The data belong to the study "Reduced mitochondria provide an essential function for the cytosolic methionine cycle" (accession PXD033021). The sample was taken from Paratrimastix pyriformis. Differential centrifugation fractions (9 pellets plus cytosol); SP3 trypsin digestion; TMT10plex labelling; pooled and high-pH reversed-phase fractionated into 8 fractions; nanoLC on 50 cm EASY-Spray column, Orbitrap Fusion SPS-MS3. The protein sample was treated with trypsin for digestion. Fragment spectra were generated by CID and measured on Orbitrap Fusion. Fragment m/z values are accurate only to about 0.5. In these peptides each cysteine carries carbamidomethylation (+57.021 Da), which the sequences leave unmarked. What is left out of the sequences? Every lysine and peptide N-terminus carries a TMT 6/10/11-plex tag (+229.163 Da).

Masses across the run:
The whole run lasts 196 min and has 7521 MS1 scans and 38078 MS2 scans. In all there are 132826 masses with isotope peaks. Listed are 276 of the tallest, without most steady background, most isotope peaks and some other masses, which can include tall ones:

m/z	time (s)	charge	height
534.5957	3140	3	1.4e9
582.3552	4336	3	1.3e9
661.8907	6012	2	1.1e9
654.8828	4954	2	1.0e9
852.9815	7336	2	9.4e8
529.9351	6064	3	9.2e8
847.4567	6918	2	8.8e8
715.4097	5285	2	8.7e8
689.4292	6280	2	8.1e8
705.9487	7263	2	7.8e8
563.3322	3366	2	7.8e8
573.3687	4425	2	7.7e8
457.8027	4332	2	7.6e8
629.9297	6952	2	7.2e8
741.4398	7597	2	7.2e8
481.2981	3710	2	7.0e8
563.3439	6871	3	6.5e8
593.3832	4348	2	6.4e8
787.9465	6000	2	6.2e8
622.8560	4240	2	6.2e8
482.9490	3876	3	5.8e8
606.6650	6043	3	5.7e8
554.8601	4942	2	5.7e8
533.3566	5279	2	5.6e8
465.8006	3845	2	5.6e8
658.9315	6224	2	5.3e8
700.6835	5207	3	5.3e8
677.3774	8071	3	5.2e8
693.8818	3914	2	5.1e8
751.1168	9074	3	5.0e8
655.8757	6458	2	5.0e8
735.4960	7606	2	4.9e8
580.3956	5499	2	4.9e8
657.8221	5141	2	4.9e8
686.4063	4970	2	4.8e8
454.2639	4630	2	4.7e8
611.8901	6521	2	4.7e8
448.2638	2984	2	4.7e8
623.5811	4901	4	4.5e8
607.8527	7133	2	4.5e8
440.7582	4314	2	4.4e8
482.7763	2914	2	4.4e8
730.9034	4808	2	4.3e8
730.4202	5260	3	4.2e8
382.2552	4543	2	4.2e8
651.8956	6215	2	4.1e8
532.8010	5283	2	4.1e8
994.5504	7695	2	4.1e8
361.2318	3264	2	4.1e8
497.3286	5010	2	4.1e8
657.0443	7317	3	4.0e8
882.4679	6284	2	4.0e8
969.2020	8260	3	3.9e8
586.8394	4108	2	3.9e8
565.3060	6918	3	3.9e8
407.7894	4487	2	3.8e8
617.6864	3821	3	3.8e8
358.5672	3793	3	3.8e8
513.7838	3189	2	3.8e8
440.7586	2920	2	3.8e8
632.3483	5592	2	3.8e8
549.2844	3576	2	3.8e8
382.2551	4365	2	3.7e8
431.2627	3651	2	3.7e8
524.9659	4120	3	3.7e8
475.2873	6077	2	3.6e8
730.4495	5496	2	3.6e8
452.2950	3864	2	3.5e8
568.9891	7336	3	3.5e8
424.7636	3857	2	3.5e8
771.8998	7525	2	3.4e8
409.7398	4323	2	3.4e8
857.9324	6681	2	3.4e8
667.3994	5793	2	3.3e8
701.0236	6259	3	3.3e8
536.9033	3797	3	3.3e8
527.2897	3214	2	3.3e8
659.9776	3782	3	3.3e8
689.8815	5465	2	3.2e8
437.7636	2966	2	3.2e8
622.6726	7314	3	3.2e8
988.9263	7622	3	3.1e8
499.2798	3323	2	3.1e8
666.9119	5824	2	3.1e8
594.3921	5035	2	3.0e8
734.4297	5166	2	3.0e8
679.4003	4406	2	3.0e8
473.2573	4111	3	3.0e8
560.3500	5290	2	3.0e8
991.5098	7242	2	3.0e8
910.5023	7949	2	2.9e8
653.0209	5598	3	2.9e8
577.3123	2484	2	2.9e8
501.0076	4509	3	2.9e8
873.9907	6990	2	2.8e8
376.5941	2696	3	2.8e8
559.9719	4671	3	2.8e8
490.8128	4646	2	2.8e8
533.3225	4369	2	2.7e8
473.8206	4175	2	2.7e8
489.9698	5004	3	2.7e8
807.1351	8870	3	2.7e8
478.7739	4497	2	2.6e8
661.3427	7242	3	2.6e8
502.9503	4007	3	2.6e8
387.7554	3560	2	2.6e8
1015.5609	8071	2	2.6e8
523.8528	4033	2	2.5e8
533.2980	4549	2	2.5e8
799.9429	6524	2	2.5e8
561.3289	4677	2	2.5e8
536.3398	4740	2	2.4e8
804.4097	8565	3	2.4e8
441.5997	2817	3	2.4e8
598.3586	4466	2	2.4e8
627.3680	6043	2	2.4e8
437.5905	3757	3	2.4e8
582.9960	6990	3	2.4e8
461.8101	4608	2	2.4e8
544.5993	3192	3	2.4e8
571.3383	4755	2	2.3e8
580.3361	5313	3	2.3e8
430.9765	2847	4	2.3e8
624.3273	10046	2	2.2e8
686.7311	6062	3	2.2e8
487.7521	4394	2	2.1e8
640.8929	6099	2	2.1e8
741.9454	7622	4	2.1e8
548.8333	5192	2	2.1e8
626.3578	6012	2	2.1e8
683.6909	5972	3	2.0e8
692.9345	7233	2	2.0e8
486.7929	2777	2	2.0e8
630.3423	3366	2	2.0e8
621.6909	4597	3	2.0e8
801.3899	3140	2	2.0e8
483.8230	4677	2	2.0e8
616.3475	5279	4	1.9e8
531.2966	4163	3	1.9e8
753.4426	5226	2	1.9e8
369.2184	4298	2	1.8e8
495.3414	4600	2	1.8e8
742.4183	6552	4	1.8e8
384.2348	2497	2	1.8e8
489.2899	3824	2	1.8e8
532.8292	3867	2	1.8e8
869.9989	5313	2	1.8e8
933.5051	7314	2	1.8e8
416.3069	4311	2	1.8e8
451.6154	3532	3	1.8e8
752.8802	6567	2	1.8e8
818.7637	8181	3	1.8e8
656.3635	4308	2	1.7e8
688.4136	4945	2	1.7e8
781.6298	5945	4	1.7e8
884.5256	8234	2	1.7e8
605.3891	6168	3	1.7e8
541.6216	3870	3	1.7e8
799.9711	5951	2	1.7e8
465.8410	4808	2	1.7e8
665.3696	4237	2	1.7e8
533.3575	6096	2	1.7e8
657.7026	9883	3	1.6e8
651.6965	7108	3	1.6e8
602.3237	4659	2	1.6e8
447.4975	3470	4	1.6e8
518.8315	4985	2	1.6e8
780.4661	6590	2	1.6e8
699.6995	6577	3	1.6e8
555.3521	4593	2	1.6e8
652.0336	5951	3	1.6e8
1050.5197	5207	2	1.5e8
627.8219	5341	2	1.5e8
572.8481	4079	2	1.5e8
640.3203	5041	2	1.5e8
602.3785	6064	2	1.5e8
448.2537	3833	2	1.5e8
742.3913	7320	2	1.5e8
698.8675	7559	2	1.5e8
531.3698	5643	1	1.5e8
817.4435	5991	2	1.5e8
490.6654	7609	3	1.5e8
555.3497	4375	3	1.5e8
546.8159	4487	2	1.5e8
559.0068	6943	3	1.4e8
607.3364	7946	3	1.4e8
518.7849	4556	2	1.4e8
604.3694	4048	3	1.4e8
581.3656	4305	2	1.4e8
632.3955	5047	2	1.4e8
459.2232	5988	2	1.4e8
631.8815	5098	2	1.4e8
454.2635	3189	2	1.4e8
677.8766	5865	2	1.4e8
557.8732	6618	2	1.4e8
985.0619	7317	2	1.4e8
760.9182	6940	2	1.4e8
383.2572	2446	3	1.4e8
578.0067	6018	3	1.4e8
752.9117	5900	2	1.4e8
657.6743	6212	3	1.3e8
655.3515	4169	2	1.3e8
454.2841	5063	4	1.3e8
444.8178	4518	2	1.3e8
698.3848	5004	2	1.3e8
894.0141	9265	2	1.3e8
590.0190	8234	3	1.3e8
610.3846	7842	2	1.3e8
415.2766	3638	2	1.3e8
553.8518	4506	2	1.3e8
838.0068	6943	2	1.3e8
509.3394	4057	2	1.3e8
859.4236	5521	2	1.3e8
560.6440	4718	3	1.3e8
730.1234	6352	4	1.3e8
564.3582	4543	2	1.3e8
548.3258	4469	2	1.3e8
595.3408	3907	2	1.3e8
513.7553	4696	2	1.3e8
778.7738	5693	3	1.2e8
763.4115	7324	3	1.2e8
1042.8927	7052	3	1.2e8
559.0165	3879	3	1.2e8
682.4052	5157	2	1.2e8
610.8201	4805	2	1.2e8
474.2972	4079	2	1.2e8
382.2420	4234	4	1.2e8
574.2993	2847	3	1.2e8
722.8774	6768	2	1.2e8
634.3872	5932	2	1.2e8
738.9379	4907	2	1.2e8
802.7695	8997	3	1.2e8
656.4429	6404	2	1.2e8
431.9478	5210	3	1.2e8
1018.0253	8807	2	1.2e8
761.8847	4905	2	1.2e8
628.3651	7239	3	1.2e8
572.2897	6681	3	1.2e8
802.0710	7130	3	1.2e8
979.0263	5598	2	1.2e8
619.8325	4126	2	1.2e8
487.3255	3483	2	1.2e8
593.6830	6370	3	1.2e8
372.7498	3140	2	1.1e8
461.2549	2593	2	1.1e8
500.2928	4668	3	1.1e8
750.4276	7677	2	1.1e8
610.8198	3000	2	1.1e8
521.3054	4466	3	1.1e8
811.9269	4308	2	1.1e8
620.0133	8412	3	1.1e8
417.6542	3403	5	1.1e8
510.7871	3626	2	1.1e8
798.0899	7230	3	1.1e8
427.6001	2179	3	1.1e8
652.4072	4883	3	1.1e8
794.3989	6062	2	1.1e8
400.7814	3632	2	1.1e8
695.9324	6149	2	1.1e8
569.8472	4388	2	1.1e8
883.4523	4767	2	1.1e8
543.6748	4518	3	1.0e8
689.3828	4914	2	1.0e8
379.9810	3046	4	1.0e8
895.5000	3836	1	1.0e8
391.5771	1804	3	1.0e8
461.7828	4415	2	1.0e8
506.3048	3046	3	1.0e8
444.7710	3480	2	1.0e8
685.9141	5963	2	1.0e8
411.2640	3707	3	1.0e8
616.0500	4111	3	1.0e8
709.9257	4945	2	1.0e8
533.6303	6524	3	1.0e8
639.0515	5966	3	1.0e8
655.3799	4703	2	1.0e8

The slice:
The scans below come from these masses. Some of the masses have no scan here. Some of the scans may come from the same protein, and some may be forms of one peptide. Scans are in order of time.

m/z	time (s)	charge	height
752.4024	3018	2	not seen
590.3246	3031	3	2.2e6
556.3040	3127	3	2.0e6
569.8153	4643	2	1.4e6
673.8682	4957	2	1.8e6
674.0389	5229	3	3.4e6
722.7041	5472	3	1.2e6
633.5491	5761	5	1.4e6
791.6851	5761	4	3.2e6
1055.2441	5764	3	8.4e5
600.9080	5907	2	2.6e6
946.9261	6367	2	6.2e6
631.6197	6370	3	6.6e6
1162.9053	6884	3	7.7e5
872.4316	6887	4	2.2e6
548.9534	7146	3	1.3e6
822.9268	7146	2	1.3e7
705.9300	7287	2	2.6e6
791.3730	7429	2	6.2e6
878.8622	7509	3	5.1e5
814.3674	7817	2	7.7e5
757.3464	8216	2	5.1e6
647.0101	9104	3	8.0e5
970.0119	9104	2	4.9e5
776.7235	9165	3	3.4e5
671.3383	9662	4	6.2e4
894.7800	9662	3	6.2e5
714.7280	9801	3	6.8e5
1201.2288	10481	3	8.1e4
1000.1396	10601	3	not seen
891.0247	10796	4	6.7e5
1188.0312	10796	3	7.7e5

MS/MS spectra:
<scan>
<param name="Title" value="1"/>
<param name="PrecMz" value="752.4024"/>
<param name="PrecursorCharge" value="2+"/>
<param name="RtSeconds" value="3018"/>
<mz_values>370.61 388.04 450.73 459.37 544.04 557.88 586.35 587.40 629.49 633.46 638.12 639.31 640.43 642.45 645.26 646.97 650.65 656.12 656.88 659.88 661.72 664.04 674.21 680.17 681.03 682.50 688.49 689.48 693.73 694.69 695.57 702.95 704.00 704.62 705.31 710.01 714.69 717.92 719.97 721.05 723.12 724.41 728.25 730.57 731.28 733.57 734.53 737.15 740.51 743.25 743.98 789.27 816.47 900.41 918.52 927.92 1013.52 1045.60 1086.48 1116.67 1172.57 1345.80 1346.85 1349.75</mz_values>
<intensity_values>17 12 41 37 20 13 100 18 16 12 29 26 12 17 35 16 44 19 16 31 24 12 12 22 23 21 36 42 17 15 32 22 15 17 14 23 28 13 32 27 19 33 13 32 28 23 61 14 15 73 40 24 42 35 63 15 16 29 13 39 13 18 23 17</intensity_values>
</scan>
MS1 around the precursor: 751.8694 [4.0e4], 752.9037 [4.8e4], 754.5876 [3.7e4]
Fragment matches:
y(6)	586.35
y(8)	816.47
y(11)	1045.60
y(12)	1116.67
b(3)	459.37
b(6)	688.49
b(8)	918.52
b(10)	1086.48
precursor-H2O++	743.25
y(6) M+1	587.40
Candidates, best first:
1) SAASAATEPAVSGR [70%]
Source protein: Charged multivesicular body protein 6 (PAPYR_4089, A0ABQ8UKF6), if the peptide is right

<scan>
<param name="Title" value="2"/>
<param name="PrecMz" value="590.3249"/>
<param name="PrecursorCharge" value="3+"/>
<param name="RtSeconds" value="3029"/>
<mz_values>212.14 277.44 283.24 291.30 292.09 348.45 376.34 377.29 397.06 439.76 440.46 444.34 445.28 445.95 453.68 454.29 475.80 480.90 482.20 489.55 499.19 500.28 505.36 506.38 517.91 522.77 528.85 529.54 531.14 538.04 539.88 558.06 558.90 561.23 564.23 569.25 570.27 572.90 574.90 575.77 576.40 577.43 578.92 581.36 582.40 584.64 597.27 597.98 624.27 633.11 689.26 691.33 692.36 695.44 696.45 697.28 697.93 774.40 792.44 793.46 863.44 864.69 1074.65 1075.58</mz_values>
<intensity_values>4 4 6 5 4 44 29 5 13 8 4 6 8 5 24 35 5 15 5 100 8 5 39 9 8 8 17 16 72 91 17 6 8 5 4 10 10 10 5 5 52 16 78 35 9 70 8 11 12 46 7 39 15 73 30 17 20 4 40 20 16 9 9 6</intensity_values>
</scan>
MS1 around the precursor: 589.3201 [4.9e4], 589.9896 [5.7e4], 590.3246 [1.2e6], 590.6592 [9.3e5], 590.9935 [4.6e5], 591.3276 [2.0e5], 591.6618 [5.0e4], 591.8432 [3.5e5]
Fragment matches:
y(1)	376.34
y(2)	505.36
y(3)	576.40
y(4)	691.33
y(6)	863.44
y(8)	1074.65
y(8)++	538.04
b(2)	444.34
b(3)	581.36
b(3)++	291.30
b(4)	695.44
b(4)++	348.45
b(6)++	453.68
b(8)++	539.88
b(9)++	597.27
b(10)++	633.11
y(8)-H2O++	528.85
b(5)++ or y(5)++	397.06
y(7)++ or b(7)++	489.55
b(10)-NH3++ or b(10)-H2O++	624.27
y(5) or b(5)	792.44
precursor-H2O+++	584.64
y(1) M+1	377.29
y(2) M+1	506.38
y(3) M+1	577.43
b(3) M+1	582.40
y(4) M+1	692.36
b(4) M+1	696.45
y(8) M+1	1075.58
Candidates, best first:
1) LTHNPNATDAEK [99%]
Source protein: Charged multivesicular body protein 6 (PAPYR_4089, A0ABQ8UKF6)

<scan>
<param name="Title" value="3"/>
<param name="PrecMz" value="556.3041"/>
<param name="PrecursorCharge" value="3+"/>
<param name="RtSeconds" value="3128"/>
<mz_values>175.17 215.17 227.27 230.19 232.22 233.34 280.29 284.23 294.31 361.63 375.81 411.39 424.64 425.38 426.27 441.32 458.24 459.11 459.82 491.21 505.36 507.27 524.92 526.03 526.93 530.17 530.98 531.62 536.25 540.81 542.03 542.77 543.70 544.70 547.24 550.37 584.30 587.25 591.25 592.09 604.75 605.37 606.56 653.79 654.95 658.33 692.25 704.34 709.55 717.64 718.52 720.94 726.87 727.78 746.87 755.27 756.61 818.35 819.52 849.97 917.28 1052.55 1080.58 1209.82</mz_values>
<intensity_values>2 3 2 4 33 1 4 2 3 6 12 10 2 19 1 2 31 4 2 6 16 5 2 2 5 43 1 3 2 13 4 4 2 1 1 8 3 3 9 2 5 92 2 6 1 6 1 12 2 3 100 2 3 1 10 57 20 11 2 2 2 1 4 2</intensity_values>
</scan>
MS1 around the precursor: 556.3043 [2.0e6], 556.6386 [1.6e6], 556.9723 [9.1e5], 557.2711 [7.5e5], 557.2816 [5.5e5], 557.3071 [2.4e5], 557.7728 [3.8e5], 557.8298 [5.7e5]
Fragment matches:
y(2)	232.22
y(4)	458.24
y(5)	587.25
y(6)	658.33
y(7)	818.35
y(8)	917.28
b(2)++	375.81
b(3)++	425.38
b(4)++	505.36
b(6)	1209.82
b(6)++	605.37
b(7)++	653.79
b(8)++	718.52
b(9)++	746.87
y(2)-NH3	215.17
y(4)-NH3	441.32
y(9)++ or b(5)++	540.81
precursor-H2O+++	550.37
y(4) M+1	459.11
y(7) M+1	819.52
Candidates, best first:
1) KYVCAEPEGR [99%]
Source protein: Fascin-like domain-containing protein (PAPYR_8497, A0ABQ8UF56)

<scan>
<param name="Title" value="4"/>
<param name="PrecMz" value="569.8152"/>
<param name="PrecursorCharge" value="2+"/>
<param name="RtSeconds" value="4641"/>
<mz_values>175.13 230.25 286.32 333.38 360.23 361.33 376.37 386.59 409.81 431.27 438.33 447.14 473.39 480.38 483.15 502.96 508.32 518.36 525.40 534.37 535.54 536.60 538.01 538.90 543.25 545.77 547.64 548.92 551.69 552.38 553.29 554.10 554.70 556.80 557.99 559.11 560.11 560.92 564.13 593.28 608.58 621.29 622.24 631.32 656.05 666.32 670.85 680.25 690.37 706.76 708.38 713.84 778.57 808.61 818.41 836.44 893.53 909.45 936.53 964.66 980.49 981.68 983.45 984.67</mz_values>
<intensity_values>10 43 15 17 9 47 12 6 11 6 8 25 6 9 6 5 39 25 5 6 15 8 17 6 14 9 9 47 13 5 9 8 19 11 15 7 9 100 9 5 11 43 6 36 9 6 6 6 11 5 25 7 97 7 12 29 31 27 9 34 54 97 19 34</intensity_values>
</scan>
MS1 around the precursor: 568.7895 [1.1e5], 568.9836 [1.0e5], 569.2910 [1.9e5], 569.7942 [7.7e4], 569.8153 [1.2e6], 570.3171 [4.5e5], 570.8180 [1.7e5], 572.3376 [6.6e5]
Fragment matches:
y(1)	175.13
y(4)	431.27
y(5)	518.36
y(6)	631.32
y(7)	778.57
b(1)	361.33
b(2)	508.32
b(3)	621.29
b(4)	708.38
b(5)	836.44
b(6)	893.53
b(7)	964.66
b(4)-H2O	690.37
b(5)-H2O	818.41
a(1)	333.38
a(2)	480.38
a(3)	593.28
a(5)	808.61
precursor-H2O++	560.92
b(3) M+1	622.24
Candidates, best first:
1) MFLSQGAR [99%]
Source protein: Fascin-like domain-containing protein (PAPYR_8497, A0ABQ8UF56)

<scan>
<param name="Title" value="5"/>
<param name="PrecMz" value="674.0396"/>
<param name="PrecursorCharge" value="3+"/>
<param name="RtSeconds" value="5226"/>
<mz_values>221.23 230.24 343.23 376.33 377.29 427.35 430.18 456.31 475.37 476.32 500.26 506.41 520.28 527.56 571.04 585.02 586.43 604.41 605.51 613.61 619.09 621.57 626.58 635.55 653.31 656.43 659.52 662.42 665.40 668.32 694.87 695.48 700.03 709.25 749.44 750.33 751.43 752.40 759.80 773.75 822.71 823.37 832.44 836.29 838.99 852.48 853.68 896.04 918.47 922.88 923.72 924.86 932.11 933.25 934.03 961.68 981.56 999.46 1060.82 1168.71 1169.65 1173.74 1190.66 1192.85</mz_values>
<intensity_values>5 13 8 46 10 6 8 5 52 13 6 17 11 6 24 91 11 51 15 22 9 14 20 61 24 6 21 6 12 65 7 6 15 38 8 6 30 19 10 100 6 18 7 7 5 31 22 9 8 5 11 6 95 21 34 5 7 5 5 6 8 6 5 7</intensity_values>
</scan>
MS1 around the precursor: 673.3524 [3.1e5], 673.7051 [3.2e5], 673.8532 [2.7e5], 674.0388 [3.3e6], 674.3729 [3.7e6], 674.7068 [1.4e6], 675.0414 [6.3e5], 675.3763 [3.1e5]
Fragment matches:
y(1)	376.33
y(2)	475.37
y(3)	604.41
y(4)	751.43
y(5)	852.48
y(6)	981.56
y(13)++	838.99
b(2)	500.26
b(8)++	520.28
b(9)	1168.71
b(9)++	585.02
b(10)++	635.55
b(11)++	709.25
b(12)++	773.75
b(13)++	823.37
y(3)-H2O	586.43
b(10)-H2O++	626.58
b(11)-H2O++	700.03
y(1) M+1	377.29
y(2) M+1	476.32
y(3) M+1	605.51
Candidates, best first:
1) NRPAAGGWETFEVK [99%]
Source protein: Fascin-like domain-containing protein (PAPYR_8497, A0ABQ8UF56)

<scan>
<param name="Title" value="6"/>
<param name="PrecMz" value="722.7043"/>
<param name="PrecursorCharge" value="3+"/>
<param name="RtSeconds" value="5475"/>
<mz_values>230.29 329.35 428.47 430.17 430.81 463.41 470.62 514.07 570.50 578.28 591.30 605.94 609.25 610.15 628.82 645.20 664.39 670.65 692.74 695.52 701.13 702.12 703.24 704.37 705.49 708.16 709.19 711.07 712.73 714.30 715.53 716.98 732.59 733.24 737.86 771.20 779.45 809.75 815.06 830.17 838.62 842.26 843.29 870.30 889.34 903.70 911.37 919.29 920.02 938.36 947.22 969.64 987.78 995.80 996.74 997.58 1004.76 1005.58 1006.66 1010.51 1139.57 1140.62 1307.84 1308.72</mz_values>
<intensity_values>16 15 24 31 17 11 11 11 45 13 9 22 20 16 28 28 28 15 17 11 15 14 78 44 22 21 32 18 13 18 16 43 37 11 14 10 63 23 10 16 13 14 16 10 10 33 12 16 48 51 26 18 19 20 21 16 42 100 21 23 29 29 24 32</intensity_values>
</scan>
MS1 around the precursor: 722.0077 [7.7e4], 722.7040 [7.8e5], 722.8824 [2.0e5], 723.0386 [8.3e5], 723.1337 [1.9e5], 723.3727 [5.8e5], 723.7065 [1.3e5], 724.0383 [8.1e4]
Fragment matches:
y(5)	609.25
y(10)	1139.57
y(10)++	570.50
y(11)++	605.94
y(12)	1307.84
y(13)++	732.59
y(15)++	870.30
b(1)	329.35
b(2)	428.47
b(4)	703.24
b(5)++	430.17
b(12)++	779.45
b(13)++	830.17
b(14)++	903.70
b(15)++	947.22
b(16)++	996.74
b(7)-NH3	1010.51
b(16)-H2O++	987.78
b(9)++ or y(5)-H2O	591.30
precursor-H2O+++	716.98
b(4) M+1	704.37
Candidates, best first:
1) VVCDRPAPGGW[+3.9949]ETFSVR [80%]
Source protein: Fascin-like domain-containing protein (PAPYR_8497, A0ABQ8UF56), if the peptide is right

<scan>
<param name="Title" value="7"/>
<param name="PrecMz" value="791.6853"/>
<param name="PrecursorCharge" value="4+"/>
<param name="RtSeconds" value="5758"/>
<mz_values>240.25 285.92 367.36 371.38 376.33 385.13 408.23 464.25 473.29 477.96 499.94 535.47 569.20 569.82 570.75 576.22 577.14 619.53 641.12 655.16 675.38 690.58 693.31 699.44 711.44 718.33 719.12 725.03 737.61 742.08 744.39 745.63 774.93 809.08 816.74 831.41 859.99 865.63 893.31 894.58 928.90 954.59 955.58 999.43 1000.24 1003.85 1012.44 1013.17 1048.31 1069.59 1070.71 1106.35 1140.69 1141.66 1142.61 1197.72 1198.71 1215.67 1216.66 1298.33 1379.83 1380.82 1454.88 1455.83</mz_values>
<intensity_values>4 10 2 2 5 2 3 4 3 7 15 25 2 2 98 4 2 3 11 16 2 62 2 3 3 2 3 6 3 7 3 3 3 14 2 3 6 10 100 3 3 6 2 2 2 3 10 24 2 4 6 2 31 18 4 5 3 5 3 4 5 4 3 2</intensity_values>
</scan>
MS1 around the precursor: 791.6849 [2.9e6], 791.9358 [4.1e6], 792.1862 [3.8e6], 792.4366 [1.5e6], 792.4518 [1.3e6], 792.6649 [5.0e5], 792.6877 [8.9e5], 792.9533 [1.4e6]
Fragment matches:
y(1)	376.33
y(2)	473.29
y(3)++	285.92
y(4)	699.44
y(7)	954.59
y(7)++	477.96
y(10)++	641.12
y(12)++	725.03
y(14)++	809.08
y(16)++	893.31
y(19)++	1012.44
y(20)++	1048.31
b(8)++	499.94
b(9)	1069.59
b(9)++	535.47
b(10)	1140.69
b(10)++	570.75
b(12)++	655.16
b(13)	1379.83
b(13)++	690.58
y(7) M+1	955.58
b(10) M+1	1141.66
b(13) M+1	1380.82
Candidates, best first:
1) ALQAQADAAAPAAPAPAPAPTQPASEPPK [90%]
Source protein: Proteasome subunit alpha type (PAPYR_8417, A0ABQ8UFB7)

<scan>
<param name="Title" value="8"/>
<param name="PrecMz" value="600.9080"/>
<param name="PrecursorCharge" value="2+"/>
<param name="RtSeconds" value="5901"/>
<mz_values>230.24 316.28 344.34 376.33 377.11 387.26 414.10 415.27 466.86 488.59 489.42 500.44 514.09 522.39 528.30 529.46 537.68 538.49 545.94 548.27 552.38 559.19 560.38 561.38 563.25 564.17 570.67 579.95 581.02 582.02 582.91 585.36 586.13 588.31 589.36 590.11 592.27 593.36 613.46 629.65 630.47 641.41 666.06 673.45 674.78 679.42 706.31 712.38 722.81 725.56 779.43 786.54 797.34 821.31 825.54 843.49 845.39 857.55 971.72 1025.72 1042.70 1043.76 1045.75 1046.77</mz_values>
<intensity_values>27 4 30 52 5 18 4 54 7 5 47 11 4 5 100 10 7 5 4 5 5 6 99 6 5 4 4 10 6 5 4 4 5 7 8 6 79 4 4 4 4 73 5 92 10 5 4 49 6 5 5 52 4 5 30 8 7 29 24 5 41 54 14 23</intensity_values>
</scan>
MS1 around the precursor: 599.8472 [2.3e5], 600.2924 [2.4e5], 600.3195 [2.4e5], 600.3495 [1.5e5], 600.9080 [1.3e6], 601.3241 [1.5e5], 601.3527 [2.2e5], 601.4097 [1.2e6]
Fragment matches:
y(1)	376.33
y(2)	489.42
y(3)	560.38
y(4)	673.45
y(5)	786.54
y(6)	857.55
b(1)	344.34
b(2)	415.27
b(3)	528.30
b(4)	641.41
b(5)	712.38
b(6)	825.54
a(1)	316.28
a(2)	387.26
a(3)	500.44
a(4)	613.46
precursor-H2O++	592.27
b(3) M+1	529.46
y(3) M+1	561.38
Candidates, best first:
1) NALIALK [99%]
Source protein: Charged multivesicular body protein 6 (PAPYR_4089, A0ABQ8UKF6)

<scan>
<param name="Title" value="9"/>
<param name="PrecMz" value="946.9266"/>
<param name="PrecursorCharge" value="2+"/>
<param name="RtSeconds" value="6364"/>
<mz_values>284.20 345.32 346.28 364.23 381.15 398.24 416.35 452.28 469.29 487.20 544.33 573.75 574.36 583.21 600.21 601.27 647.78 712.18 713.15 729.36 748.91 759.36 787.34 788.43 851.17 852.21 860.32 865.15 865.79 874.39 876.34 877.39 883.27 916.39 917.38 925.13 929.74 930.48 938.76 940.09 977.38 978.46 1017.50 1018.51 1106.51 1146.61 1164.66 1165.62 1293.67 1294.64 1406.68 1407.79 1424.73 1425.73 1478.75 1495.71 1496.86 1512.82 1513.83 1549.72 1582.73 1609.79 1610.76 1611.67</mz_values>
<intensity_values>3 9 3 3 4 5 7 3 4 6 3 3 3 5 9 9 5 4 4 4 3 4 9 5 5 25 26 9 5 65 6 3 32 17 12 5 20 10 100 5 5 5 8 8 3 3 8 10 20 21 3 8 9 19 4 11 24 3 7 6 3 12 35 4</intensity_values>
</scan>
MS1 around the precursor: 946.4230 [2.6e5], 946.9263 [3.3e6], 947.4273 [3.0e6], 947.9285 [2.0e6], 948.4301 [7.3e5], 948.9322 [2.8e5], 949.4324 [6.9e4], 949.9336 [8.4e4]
Fragment matches:
y(2)	284.20
y(5)	600.21
y(6)	729.36
y(7)	876.34
y(8)	977.38
y(9)	1106.51
b(1)	345.32
b(2)	416.35
b(3)	487.20
b(4)	544.33
b(6)	787.34
b(7)	916.39
b(8)	1017.50
b(9)	1164.66
b(10)	1293.67
b(11)	1424.73
b(12)	1495.71
b(13)	1609.79
y(3)-NH3	381.15
y(4)-NH3	452.28
y(6)-NH3	712.18
b(9)-H2O	1146.61
b(14)-H2O++	865.15
a(6)	759.36
precursor-NH3++	938.76
b(6) M+1	788.43
y(7) M+1	877.39
b(7) M+1	917.38
Candidates, best first:
1) DAAGGWETFEMANHQ [99%]
Source protein: Fascin-like domain-containing protein (PAPYR_8497, A0ABQ8UF56)

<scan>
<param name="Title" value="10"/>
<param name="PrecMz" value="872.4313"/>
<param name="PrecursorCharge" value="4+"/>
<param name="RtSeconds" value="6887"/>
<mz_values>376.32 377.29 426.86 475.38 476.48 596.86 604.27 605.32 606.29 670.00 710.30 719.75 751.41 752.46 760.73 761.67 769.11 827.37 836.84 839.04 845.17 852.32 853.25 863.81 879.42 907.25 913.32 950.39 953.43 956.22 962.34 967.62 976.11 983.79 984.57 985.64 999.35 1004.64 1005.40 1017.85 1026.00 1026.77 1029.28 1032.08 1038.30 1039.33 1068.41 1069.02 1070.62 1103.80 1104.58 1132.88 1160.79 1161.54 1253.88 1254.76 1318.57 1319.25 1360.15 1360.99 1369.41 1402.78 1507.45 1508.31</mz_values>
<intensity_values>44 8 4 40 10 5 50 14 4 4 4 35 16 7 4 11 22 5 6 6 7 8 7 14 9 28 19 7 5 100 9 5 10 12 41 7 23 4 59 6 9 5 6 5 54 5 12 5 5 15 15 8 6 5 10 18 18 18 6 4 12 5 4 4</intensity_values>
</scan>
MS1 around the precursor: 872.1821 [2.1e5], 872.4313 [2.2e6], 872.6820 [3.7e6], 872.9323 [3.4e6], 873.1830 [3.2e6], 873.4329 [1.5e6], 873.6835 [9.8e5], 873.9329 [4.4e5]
Relative to scan 5, this peptide measures about 1466.60 Da heavier. Recurring here: that scan's y(1), y(2), y(3), y(4) and y(5). Moved by the same mass, divided by the ion's charge: that scan's b(8)++ to 1253.88 (b(20)++ here), b(9)++ to 1318.57 (b(21)++ here).
Fragment matches:
y(1)	376.32
y(2)	475.38
y(3)	604.27
y(4)	751.41
y(5)	852.32
y(5)++	426.86
y(15)++	976.11
y(16)++	1026.00
b(11)++	769.11
b(14)++	983.79
b(16)++	1068.41
b(17)++	1103.80
b(19)++	1160.79
b(20)++	1253.88
b(21)++	1318.57
y(1) M+1	377.29
y(2) M+1	476.48
y(3) M+1	605.32
y(4) M+1	752.46
Candidates, best first:
1) YLCCEPTGQVVCNRPAAGGWETFEVK [99%]
Source protein: Fascin-like domain-containing protein (PAPYR_8497, A0ABQ8UF56)

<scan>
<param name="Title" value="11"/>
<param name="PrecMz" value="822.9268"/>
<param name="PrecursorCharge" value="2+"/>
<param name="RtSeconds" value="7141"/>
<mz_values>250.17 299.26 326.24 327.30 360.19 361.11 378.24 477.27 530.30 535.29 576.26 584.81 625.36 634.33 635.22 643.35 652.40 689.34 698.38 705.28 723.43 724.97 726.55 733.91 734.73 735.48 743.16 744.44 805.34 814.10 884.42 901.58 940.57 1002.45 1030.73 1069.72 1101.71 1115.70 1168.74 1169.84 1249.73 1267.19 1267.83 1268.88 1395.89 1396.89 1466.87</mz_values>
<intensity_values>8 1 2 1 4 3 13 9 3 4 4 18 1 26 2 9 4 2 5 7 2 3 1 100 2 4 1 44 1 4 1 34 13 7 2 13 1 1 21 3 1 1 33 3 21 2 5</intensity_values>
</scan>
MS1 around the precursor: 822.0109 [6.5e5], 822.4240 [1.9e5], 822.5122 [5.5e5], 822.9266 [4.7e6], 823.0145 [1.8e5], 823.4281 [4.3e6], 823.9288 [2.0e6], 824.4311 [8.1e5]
Fragment matches:
y(2)	250.17
y(3)	378.24
y(4)	477.27
y(5)	576.26
y(6)	705.28
y(8)	901.58
y(9)	1002.45
b(3)	530.30
b(4)	643.35
b(5)	744.44
b(7)	940.57
b(8)	1069.72
b(9)	1168.74
b(10)	1267.83
b(11)	1395.89
b(12)	1466.87
y(3)-H2O	360.19
b(4)-H2O	625.36
b(10)-H2O	1249.73
precursor-H2O++	814.10
b(9) M+1	1169.84
b(10) M+1	1268.88
b(11) M+1	1396.89
Candidates, best first:
1) DGQLTPVEVVQAC [99%]
Source protein: Fascin-like domain-containing protein (PAPYR_8497, A0ABQ8UF56)

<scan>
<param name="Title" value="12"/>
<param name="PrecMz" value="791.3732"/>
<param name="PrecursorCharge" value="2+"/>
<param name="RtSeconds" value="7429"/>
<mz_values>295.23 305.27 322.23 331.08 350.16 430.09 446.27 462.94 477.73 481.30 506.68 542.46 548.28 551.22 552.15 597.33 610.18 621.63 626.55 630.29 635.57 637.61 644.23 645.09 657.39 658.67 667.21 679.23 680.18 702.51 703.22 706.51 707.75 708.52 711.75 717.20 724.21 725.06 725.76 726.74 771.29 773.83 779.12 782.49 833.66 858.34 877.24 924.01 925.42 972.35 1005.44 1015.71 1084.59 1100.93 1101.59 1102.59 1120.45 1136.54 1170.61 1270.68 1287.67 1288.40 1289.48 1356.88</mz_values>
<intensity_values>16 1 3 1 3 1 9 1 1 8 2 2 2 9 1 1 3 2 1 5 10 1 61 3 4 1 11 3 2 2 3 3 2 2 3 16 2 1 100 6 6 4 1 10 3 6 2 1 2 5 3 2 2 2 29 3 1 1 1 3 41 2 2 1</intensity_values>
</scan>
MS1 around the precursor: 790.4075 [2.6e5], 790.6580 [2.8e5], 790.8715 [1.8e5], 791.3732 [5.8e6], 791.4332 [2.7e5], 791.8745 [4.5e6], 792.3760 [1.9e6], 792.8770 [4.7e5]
Fragment matches:
y(2)	295.23
y(3)	481.30
y(4)	610.18
y(5)	724.21
b(2)	446.27
b(4)	657.39
b(5)	771.29
b(6)	858.34
b(7)	972.35
b(8)	1101.59
b(9)	1287.67
y(5)-H2O	706.51
b(9)-NH3	1270.68
precursor-H2O++	782.49
y(5) M+1	725.06
b(8) M+1	1102.59
Candidates, best first:
1) TDPNNSNEWYL [99%]
Source protein: Fascin-like domain-containing protein (PAPYR_8497, A0ABQ8UF56)

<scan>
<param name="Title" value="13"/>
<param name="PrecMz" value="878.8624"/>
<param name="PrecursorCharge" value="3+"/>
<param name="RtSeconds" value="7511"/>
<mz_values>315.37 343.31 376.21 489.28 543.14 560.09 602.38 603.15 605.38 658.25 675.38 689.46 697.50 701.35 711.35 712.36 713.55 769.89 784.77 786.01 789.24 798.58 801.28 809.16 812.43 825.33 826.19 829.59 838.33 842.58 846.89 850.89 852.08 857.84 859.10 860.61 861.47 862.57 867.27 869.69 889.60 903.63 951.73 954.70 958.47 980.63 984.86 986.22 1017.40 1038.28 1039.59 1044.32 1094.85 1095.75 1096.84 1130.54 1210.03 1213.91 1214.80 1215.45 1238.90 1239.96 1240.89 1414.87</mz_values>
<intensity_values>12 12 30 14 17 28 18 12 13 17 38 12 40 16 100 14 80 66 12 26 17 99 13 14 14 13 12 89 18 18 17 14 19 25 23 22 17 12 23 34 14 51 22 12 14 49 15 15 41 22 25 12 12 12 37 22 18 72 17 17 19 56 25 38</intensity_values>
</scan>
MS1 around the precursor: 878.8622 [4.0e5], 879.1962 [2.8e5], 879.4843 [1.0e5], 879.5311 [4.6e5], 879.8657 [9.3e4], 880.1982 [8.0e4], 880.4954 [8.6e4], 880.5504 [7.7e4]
Fragment matches:
y(1)	376.21
y(2)	489.28
y(3)	602.38
y(4)	701.35
y(5)	829.59
y(9)	1213.91
y(10)++	786.01
y(11)++	842.58
y(13)++	980.63
y(14)++	1038.28
y(15)++	1095.75
b(4)	560.09
b(5)	675.38
b(6)	838.33
b(9)++	711.35
b(13)++	903.63
y(5)-NH3	812.43
b(14)-H2O++	958.47
b(15)++ or y(7)	1017.40
y(9) M+1	1214.80
Candidates, best first:
1) SGADDYILKPVTSQVLLK [99%]
Source protein: Phosphodiesterase (PAPYR_13, A0ABQ8UUM3)

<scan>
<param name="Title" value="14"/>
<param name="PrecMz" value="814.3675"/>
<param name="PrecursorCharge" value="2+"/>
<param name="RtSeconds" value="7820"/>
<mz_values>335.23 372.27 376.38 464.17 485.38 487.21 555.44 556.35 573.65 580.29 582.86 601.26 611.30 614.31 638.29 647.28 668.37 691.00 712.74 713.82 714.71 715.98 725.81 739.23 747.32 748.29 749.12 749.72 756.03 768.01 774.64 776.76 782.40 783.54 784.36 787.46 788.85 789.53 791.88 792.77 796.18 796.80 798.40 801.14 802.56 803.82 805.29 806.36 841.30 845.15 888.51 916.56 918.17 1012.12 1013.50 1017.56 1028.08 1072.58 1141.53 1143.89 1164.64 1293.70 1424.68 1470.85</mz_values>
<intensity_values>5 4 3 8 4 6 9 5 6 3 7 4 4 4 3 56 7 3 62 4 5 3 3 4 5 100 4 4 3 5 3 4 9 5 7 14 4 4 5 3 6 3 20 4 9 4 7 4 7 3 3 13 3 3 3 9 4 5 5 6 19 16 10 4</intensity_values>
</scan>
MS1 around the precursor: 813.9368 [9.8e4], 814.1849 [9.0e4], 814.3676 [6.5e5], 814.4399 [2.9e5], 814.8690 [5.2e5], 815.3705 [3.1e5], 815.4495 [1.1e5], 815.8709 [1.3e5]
Relative to scan 9, this peptide measures about 265.12 Da lighter. The peaks in common include scan 9's b(3), b(6), b(7), b(8), b(9), b(10) and b(11). Moved by the same mass: that scan's y(5) to 335.23 (y(3) here), y(6) to 464.17 (y(4) here), y(7) to 611.30 (y(5) here).
Fragment matches:
y(3)	335.23
y(4)	464.17
y(5)	611.30
y(10)	1141.53
b(3)	487.21
b(5)	601.26
b(6)	787.46
b(7)	916.56
b(8)	1017.56
b(9)	1164.64
b(10)	1293.70
b(11)	1424.68
a(7)	888.51
Candidates, best first:
1) DAAGGWETFEMAN [99%]
Source protein: Fascin-like domain-containing protein (PAPYR_8497, A0ABQ8UF56)

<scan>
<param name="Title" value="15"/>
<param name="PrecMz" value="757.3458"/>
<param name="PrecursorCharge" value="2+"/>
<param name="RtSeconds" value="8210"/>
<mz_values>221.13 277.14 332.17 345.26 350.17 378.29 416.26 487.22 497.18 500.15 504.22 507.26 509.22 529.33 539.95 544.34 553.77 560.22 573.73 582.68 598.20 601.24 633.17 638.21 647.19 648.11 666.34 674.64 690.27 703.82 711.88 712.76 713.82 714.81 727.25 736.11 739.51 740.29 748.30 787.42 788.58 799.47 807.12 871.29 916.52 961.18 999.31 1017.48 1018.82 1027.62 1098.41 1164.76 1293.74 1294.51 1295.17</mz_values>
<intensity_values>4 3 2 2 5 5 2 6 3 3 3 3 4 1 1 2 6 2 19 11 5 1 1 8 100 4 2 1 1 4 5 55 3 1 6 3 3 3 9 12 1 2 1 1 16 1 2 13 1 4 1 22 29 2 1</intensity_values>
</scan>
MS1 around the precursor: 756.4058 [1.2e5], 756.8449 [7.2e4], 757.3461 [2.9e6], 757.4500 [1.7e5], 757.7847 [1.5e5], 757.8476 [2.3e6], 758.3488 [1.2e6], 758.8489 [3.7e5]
Against scan 14, this peptide measures about 114.04 Da lighter. The peaks in common include that scan's b(3), b(6), b(7), b(8), b(9) and b(10). Moved by the same mass: scan 14's y(3) to 221.13 (y(2) here), y(4) to 350.17 (y(3) here), y(5) to 497.18 (y(4) here), y(10) to 1027.62 (y(9) here).
Fragment matches:
y(2)	221.13
y(3)	350.17
y(4)	497.18
y(5)	598.20
y(6)	727.25
y(9)	1027.62
b(2)	416.26
b(3)	487.22
b(4)	544.34
b(6)	787.42
b(7)	916.52
b(8)	1017.48
b(9)	1164.76
b(10)	1293.74
precursor-H2O++	748.30
b(6) M+1	788.58
Candidates, best first:
1) DAAGGWETFEMA [99%]
Source protein: Fascin-like domain-containing protein (PAPYR_8497, A0ABQ8UF56)

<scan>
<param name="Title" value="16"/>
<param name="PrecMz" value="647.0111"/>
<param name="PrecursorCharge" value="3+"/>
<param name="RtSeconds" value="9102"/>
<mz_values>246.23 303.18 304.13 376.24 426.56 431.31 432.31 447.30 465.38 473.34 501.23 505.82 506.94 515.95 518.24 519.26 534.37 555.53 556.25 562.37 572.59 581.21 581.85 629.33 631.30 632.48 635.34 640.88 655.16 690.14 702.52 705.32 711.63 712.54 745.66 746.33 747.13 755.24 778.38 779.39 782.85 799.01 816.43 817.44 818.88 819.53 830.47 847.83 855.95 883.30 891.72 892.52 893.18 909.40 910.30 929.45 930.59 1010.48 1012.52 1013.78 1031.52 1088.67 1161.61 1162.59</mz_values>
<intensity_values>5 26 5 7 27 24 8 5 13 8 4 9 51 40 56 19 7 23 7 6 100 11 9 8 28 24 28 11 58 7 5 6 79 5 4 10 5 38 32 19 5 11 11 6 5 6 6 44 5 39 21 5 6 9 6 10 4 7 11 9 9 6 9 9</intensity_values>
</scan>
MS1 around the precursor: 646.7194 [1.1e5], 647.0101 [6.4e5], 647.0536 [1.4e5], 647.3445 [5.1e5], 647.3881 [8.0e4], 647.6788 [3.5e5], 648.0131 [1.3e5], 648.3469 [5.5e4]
Relative to scan 4, this peptide measures about 800.40 Da heavier. Shared peaks include that scan's y(4), y(5), y(6) and y(7). Moved by the same mass: scan 4's b(1) to 1161.61 (b(8) here).
Fragment matches:
y(2)	246.23
y(3)	303.18
y(4)	431.31
y(5)	518.24
y(6)	631.30
y(7)	778.38
y(8)	909.40
y(9)	1010.48
y(9)++	505.82
y(10)++	562.37
b(5)	816.43
b(6)	929.45
b(6)++	465.38
b(7)++	515.95
b(8)	1161.61
b(8)++	581.21
b(9)++	655.16
b(10)++	711.63
b(11)++	755.24
b(12)++	818.88
b(13)++	847.83
b(14)++	883.30
y(5)-NH3	501.23
b(7)-H2O	1012.52
b(7)-H2O++	506.94
b(8)-H2O++	572.59
b(10)-H2O++	702.52
b(11)-H2O++ or b(11)-NH3++	746.33
y(4) M+1	432.31
y(5) M+1	519.26
y(7) M+1	779.39
b(5) M+1	817.44
y(8) M+1	910.30
b(6) M+1	930.59
Candidates, best first:
1) TLEDQLTMFLSQGAR [99%]
Source protein: Fascin-like domain-containing protein (PAPYR_8497, A0ABQ8UF56)

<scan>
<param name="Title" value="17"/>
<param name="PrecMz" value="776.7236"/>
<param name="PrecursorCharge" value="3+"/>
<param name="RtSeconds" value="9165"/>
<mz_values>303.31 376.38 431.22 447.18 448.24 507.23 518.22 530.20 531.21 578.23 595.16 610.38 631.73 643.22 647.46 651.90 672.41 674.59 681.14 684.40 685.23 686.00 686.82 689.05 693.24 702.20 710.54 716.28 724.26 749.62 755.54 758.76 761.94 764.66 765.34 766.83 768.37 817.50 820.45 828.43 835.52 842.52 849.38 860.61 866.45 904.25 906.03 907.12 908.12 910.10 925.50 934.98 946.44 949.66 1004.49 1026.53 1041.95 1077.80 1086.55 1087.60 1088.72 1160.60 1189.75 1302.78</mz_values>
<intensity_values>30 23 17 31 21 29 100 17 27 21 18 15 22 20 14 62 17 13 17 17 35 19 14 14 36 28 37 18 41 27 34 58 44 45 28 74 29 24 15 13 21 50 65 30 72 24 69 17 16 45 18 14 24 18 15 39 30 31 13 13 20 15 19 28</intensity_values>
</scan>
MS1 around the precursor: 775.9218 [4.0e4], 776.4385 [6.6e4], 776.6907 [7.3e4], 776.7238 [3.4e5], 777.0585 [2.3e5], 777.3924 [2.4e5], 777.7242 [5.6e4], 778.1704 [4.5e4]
Compared with scan 16, the neutral mass is about 389.14 Da heavier. Recurring here: scan 16's y(3), y(4) and y(5). Shifted by that mass, divided by the ion's charge: scan 16's b(9)++ to 849.38 (b(13)++ here), b(10)++ to 906.03 (b(14)++ here), b(11)++ to 949.66 (b(15)++ here), b(13)++ to 1041.95 (b(17)++ here), b(14)++ to 1077.80 (b(18)++ here).
Fragment matches:
y(3)	303.31
y(4)	431.22
y(5)	518.22
y(8)	925.50
y(9)	1026.53
b(6)	817.50
b(7)	946.44
b(9)	1189.75
b(10)	1302.78
b(10)++	651.90
b(13)++	849.38
b(14)++	906.03
b(15)++	949.66
b(17)++	1041.95
b(18)++	1077.80
b(12)-H2O++	766.83
b(16)-H2O++	1004.49
a(3)	447.18
Candidates, best first:
1) MGGQTLEDQLTM[+15.9949]FLSQGAR [99%]
Source protein: Fascin-like domain-containing protein (PAPYR_8497, A0ABQ8UF56)

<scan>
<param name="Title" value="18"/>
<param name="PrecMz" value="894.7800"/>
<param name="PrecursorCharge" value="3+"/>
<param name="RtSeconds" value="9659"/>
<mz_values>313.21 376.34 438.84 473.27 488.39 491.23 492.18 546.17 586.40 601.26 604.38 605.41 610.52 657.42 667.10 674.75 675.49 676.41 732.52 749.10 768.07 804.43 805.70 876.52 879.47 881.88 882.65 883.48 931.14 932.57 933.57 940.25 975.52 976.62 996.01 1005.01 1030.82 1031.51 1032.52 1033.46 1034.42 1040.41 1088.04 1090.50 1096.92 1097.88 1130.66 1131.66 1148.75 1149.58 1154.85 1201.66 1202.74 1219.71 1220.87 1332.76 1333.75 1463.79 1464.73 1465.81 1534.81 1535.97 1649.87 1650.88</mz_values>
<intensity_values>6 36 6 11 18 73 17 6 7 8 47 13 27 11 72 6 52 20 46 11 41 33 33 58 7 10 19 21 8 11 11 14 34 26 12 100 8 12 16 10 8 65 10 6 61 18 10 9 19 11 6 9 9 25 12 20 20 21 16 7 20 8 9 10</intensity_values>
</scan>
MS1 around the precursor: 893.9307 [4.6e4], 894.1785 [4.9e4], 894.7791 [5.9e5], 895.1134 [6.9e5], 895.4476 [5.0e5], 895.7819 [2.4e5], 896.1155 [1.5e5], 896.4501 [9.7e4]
Fragment matches:
y(1)	376.34
y(2)	491.23
y(3)	604.38
y(4)	675.49
y(5)	804.43
y(6)	932.57
y(8)	1148.75
y(9)	1219.71
b(6)	876.52
b(6)++	438.84
b(7)	975.52
b(7)++	488.39
b(8)	1090.50
b(10)	1332.76
b(10)++	667.10
b(12)	1534.81
b(12)++	768.07
b(13)	1649.87
b(15)++	940.25
b(17)++	1040.41
y(3)-H2O	586.40
y(4)-H2O	657.42
y(8)-H2O	1130.66
y(9)-NH3	1202.74
y(2)-H2O or b(2)-NH3	473.27
y(9)++ or b(9)++	610.52
b(11)++ or y(11)++	732.52
b(15)-H2O++ or y(15)-NH3++	931.14
b(18)++ or y(18)++	1096.92
b(9)-H2O or y(9)-H2O	1201.66
y(11) or b(11)	1463.79
y(2) M+1	492.18
y(3) M+1	605.41
b(7) M+1	976.62
y(8) M+1	1149.58
y(9) M+1	1220.87
b(10) M+1	1333.75
b(12) M+1	1535.97
b(13) M+1	1650.88
Candidates, best first:
1) EMSVEAVDELMADTQEAIDK [99%]
Source protein: Charged multivesicular body protein 6 (PAPYR_4089, A0ABQ8UKF6)

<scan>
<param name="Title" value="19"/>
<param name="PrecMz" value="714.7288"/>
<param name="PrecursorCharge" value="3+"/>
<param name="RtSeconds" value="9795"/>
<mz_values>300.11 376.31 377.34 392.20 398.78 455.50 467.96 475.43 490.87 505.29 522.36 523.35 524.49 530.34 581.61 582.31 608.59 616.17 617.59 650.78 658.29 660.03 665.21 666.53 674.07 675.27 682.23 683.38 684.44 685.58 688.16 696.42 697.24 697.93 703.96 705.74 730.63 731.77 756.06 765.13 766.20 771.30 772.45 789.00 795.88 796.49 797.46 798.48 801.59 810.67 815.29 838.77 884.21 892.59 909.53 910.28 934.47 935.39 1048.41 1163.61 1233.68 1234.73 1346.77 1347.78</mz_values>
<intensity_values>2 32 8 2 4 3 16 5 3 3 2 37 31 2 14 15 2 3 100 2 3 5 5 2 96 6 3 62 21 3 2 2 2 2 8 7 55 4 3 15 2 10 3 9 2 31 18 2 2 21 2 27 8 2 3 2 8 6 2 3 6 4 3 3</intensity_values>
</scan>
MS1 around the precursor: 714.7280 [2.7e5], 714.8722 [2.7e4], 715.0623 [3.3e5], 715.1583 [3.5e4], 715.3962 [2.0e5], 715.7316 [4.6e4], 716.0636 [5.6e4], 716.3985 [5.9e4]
Fragment matches:
y(1)	376.31
y(2)	523.35
y(3)	683.38
y(4)	796.49
y(4)++	398.78
y(5)	909.53
y(6)++	490.87
b(3)	530.34
b(4)	658.29
b(5)	771.30
b(6)	934.47
b(6)++	467.96
b(8)++	581.61
b(9)	1233.68
b(9)++	617.59
b(10)	1346.77
b(10)++	674.07
b(11)++	730.63
b(12)++	810.67
b(13)++	884.21
y(2)-H2O	505.29
b(12)-H2O++	801.59
y(1) M+1	377.34
y(3) M+1	684.44
b(5) M+1	772.45
y(4) M+1	797.46
b(9) M+1	1234.73
b(10) M+1	1347.78
Candidates, best first:
1) DNAQLYLDAILCFK [99%]
Source protein: SPFH/Band 7/PHB domain protein (PAPYR_7212, A0ABQ8UFV8)

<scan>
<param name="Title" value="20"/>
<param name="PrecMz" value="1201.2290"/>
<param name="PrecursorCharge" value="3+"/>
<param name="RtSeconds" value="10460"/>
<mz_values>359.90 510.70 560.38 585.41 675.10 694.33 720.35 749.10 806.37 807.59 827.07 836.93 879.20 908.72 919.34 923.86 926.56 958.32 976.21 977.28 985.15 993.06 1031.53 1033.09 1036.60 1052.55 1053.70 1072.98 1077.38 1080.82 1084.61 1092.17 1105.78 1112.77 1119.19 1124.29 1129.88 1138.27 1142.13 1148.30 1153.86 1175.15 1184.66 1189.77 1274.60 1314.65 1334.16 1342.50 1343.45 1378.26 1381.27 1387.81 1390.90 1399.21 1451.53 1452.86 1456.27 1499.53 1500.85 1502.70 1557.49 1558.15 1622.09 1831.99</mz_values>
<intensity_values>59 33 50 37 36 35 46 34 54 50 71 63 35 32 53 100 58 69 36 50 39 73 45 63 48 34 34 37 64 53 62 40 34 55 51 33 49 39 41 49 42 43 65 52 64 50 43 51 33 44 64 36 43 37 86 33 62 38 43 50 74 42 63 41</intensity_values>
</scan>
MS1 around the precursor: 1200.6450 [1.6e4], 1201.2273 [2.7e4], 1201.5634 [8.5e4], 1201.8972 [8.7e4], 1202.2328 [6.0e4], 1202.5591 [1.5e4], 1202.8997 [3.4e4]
Fragment matches:
y(3)	359.90
y(5)	560.38
y(6)	675.10
y(7)	806.37
y(8)	919.34
y(9)	976.21
y(10)	1077.38
y(13)	1451.53
y(16)++	879.20
b(4)	585.41
b(8)	1031.53
b(10)	1274.60
b(11)	1387.81
b(12)	1500.85
b(15)++	923.86
b(23)++	1342.50
b(27)++	1557.49
b(28)++	1622.09
Candidates, best first:
1) NVAATMDVDQLIEDTSSMNM[+15.9949]LTGLMDAEANR [55%]
2) NVAATMDVDQLIEDTSSM[+15.9949]NMLTGLMDAEANR [30%]
Source protein: SPFH/Band 7/PHB domain protein (PAPYR_7212, A0ABQ8UFV8)

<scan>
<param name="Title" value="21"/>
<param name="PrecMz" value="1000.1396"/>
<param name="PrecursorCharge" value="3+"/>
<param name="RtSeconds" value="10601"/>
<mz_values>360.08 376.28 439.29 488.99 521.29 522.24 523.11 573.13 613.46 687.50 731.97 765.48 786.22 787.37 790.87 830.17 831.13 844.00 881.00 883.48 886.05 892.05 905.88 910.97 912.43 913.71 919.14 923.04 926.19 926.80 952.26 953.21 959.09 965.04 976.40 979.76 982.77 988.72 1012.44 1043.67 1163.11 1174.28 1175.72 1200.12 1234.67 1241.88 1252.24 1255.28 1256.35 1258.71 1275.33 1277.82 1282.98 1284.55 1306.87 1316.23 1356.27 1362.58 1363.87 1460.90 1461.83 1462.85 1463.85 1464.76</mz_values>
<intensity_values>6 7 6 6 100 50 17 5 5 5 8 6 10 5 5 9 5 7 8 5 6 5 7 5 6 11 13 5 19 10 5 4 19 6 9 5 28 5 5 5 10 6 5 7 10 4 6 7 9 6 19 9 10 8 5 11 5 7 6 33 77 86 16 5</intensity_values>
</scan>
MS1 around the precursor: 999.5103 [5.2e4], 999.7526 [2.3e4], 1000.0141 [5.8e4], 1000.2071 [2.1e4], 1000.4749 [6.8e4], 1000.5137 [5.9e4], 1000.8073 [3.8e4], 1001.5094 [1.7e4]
Fragment matches:
y(3)	360.08
y(8)	919.14
y(9)	976.40
y(19)++	1043.67
y(23)++	1277.82
b(4)	687.50
b(6)	913.71
b(9)	1258.71
Candidates, best first:
1) DVDQLIEDTSSMNMLTGLMDAEANR [60%]
Source protein: SPFH/Band 7/PHB domain protein (PAPYR_7212, A0ABQ8UFV8), if the peptide is right

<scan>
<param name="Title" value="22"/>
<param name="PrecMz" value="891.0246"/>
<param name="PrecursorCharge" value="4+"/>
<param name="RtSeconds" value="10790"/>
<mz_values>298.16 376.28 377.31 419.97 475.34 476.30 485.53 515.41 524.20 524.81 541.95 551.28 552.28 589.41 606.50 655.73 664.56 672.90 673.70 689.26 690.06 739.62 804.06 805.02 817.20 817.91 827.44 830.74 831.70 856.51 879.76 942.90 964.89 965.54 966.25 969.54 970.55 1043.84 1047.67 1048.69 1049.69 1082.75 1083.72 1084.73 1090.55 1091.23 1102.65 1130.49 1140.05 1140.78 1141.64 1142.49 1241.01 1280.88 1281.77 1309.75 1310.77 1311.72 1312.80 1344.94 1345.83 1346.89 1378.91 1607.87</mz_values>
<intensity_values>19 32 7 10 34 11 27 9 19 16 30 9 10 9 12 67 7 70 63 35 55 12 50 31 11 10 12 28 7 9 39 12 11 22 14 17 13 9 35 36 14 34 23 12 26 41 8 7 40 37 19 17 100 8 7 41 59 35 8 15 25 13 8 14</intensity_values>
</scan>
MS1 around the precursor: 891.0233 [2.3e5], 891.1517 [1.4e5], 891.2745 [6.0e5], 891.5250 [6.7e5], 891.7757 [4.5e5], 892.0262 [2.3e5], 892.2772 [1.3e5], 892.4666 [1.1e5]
Fragment matches:
y(5)	515.41
y(16)++	830.74
y(19)++	964.89
b(7)	856.51
b(8)	969.54
b(8)++	485.53
b(9)	1082.75
b(9)++	541.95
b(15)++	817.20
b(4)-H2O	552.28
b(8) M+1	970.55
b(9) M+1	1083.72
Candidates, best first:
1) GLGLNTALLPTPVGVPTAPGQPPSLLQNIGLGLR [60%]
Source protein: SPFH/Band 7/PHB domain protein (PAPYR_7212, A0ABQ8UFV8), if the peptide is right

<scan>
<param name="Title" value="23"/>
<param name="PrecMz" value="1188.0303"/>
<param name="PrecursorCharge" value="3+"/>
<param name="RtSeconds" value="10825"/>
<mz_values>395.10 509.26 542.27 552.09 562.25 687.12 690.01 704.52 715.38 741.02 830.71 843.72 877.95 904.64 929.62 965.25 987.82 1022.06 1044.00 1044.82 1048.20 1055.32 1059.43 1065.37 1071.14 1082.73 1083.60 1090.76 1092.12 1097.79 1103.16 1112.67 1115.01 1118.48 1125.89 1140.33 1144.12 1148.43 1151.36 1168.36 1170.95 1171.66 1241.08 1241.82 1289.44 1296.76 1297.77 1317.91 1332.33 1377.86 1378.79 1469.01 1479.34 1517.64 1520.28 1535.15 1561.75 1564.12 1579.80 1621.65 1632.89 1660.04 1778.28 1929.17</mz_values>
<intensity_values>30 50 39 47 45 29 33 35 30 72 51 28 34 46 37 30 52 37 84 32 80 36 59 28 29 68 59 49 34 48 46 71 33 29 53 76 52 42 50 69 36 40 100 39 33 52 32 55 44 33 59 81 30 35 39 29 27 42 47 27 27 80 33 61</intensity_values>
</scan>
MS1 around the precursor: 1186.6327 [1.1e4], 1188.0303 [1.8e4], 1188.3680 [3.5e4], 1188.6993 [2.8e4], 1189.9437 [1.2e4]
Fragment matches:
y(16)	1660.04
y(16)++	830.71
y(19)	1929.17
y(19)++	965.25
y(26)++	1296.76
b(9)	1082.73
b(15)	1632.89
y(13) or b(12)	1377.86
Candidates, best first:
1) GLGLNTALLPTPVGVPTAPGQPPSLLQNIGLGLR isolated at M+1 [50%]
Source protein: SPFH/Band 7/PHB domain protein (PAPYR_7212, A0ABQ8UFV8), if the peptide is right

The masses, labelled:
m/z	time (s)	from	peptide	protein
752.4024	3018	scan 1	SAASAATEPAVSGR (uncertain)	Charged multivesicular body protein 6 (A0ABQ8UKF6), if the peptide is right
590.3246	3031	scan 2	LTHNPNATDAEK	Charged multivesicular body protein 6 (A0ABQ8UKF6)
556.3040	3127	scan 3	KYVCAEPEGR	Fascin-like domain-containing protein (A0ABQ8UF56)
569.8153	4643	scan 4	MFLSQGAR	Fascin-like domain-containing protein (A0ABQ8UF56)
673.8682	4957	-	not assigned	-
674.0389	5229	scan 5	NRPAAGGWETFEVK	Fascin-like domain-containing protein (A0ABQ8UF56)
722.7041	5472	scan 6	VVCDRPAPGGW[+3.9949]ETFSVR (uncertain)	Fascin-like domain-containing protein (A0ABQ8UF56), if the peptide is right
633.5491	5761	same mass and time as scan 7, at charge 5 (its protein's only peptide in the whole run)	ALQAQADAAAPAAPAPAPAPTQPASEPPK	Proteasome subunit alpha type (A0ABQ8UFB7) (rests on one peptide)
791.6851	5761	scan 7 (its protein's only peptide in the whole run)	ALQAQADAAAPAAPAPAPAPTQPASEPPK	Proteasome subunit alpha type (A0ABQ8UFB7) (rests on one peptide)
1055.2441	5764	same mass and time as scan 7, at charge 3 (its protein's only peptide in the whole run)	ALQAQADAAAPAAPAPAPAPTQPASEPPK	Proteasome subunit alpha type (A0ABQ8UFB7) (rests on one peptide)
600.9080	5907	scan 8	NALIALK	Charged multivesicular body protein 6 (A0ABQ8UKF6)
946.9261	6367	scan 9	DAAGGWETFEMANHQ	Fascin-like domain-containing protein (A0ABQ8UF56)
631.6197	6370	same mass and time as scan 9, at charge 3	DAAGGWETFEMANHQ	Fascin-like domain-containing protein (A0ABQ8UF56)
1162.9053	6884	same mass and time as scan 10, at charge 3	YLCCEPTGQVVCNRPAAGGWETFEVK	Fascin-like domain-containing protein (A0ABQ8UF56)
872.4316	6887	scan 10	YLCCEPTGQVVCNRPAAGGWETFEVK	Fascin-like domain-containing protein (A0ABQ8UF56)
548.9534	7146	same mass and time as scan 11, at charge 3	DGQLTPVEVVQAC	Fascin-like domain-containing protein (A0ABQ8UF56)
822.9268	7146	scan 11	DGQLTPVEVVQAC	Fascin-like domain-containing protein (A0ABQ8UF56)
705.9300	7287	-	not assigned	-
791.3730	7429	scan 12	TDPNNSNEWYL	Fascin-like domain-containing protein (A0ABQ8UF56)
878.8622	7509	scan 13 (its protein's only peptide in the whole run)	SGADDYILKPVTSQVLLK	Phosphodiesterase (A0ABQ8UUM3) (rests on one peptide)
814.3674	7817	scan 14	DAAGGWETFEMAN	Fascin-like domain-containing protein (A0ABQ8UF56)
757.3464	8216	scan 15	DAAGGWETFEMA	Fascin-like domain-containing protein (A0ABQ8UF56)
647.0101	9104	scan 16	TLEDQLTMFLSQGAR	Fascin-like domain-containing protein (A0ABQ8UF56)
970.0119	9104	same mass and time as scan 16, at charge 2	TLEDQLTMFLSQGAR	Fascin-like domain-containing protein (A0ABQ8UF56)
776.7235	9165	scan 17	MGGQTLEDQLTM[+15.9949]FLSQGAR	Fascin-like domain-containing protein (A0ABQ8UF56)
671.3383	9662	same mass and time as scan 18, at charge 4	EMSVEAVDELMADTQEAIDK	Charged multivesicular body protein 6 (A0ABQ8UKF6)
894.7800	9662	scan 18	EMSVEAVDELMADTQEAIDK	Charged multivesicular body protein 6 (A0ABQ8UKF6)
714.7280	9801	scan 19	DNAQLYLDAILCFK	SPFH/Band 7/PHB domain protein (A0ABQ8UFV8)
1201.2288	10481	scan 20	NVAATMDVDQLIEDTSSMNM[+15.9949]LTGLMDAEANR (site uncertain)	SPFH/Band 7/PHB domain protein (A0ABQ8UFV8)
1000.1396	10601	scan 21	DVDQLIEDTSSMNMLTGLMDAEANR (uncertain)	SPFH/Band 7/PHB domain protein (A0ABQ8UFV8), if the peptide is right
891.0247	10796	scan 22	GLGLNTALLPTPVGVPTAPGQPPSLLQNIGLGLR (uncertain)	SPFH/Band 7/PHB domain protein (A0ABQ8UFV8), if the peptide is right
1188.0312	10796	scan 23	GLGLNTALLPTPVGVPTAPGQPPSLLQNIGLGLR isolated at M+1 (uncertain)	SPFH/Band 7/PHB domain protein (A0ABQ8UFV8), if the peptide is right

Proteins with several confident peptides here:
- Scans 2, 8 and 18: 3 peptides of Charged multivesicular body protein 6 (PAPYR_4089, A0ABQ8UKF6). These scans cover residues 106-117, 249-255 and 307-326 of its 409 residues. Scan 1 may belong here too.
- Scans 3, 4, 5, 9, 10, 11, 12, 14, 15, 16 and 17: 11 peptides of Fascin-like domain-containing protein (PAPYR_8497, A0ABQ8UF56). These scans cover residues 7-38, 321-330, 336-350, 408-418 and 467-492 of its 493 residues. Scan 6 may belong here too.
- Scans 19 and 20: 2 peptides of SPFH/Band 7/PHB domain protein (PAPYR_7212, A0ABQ8UFV8). These scans cover residues 136-149 and 177-207 of its 393 residues. Scans 21, 22 and 23 may belong here too.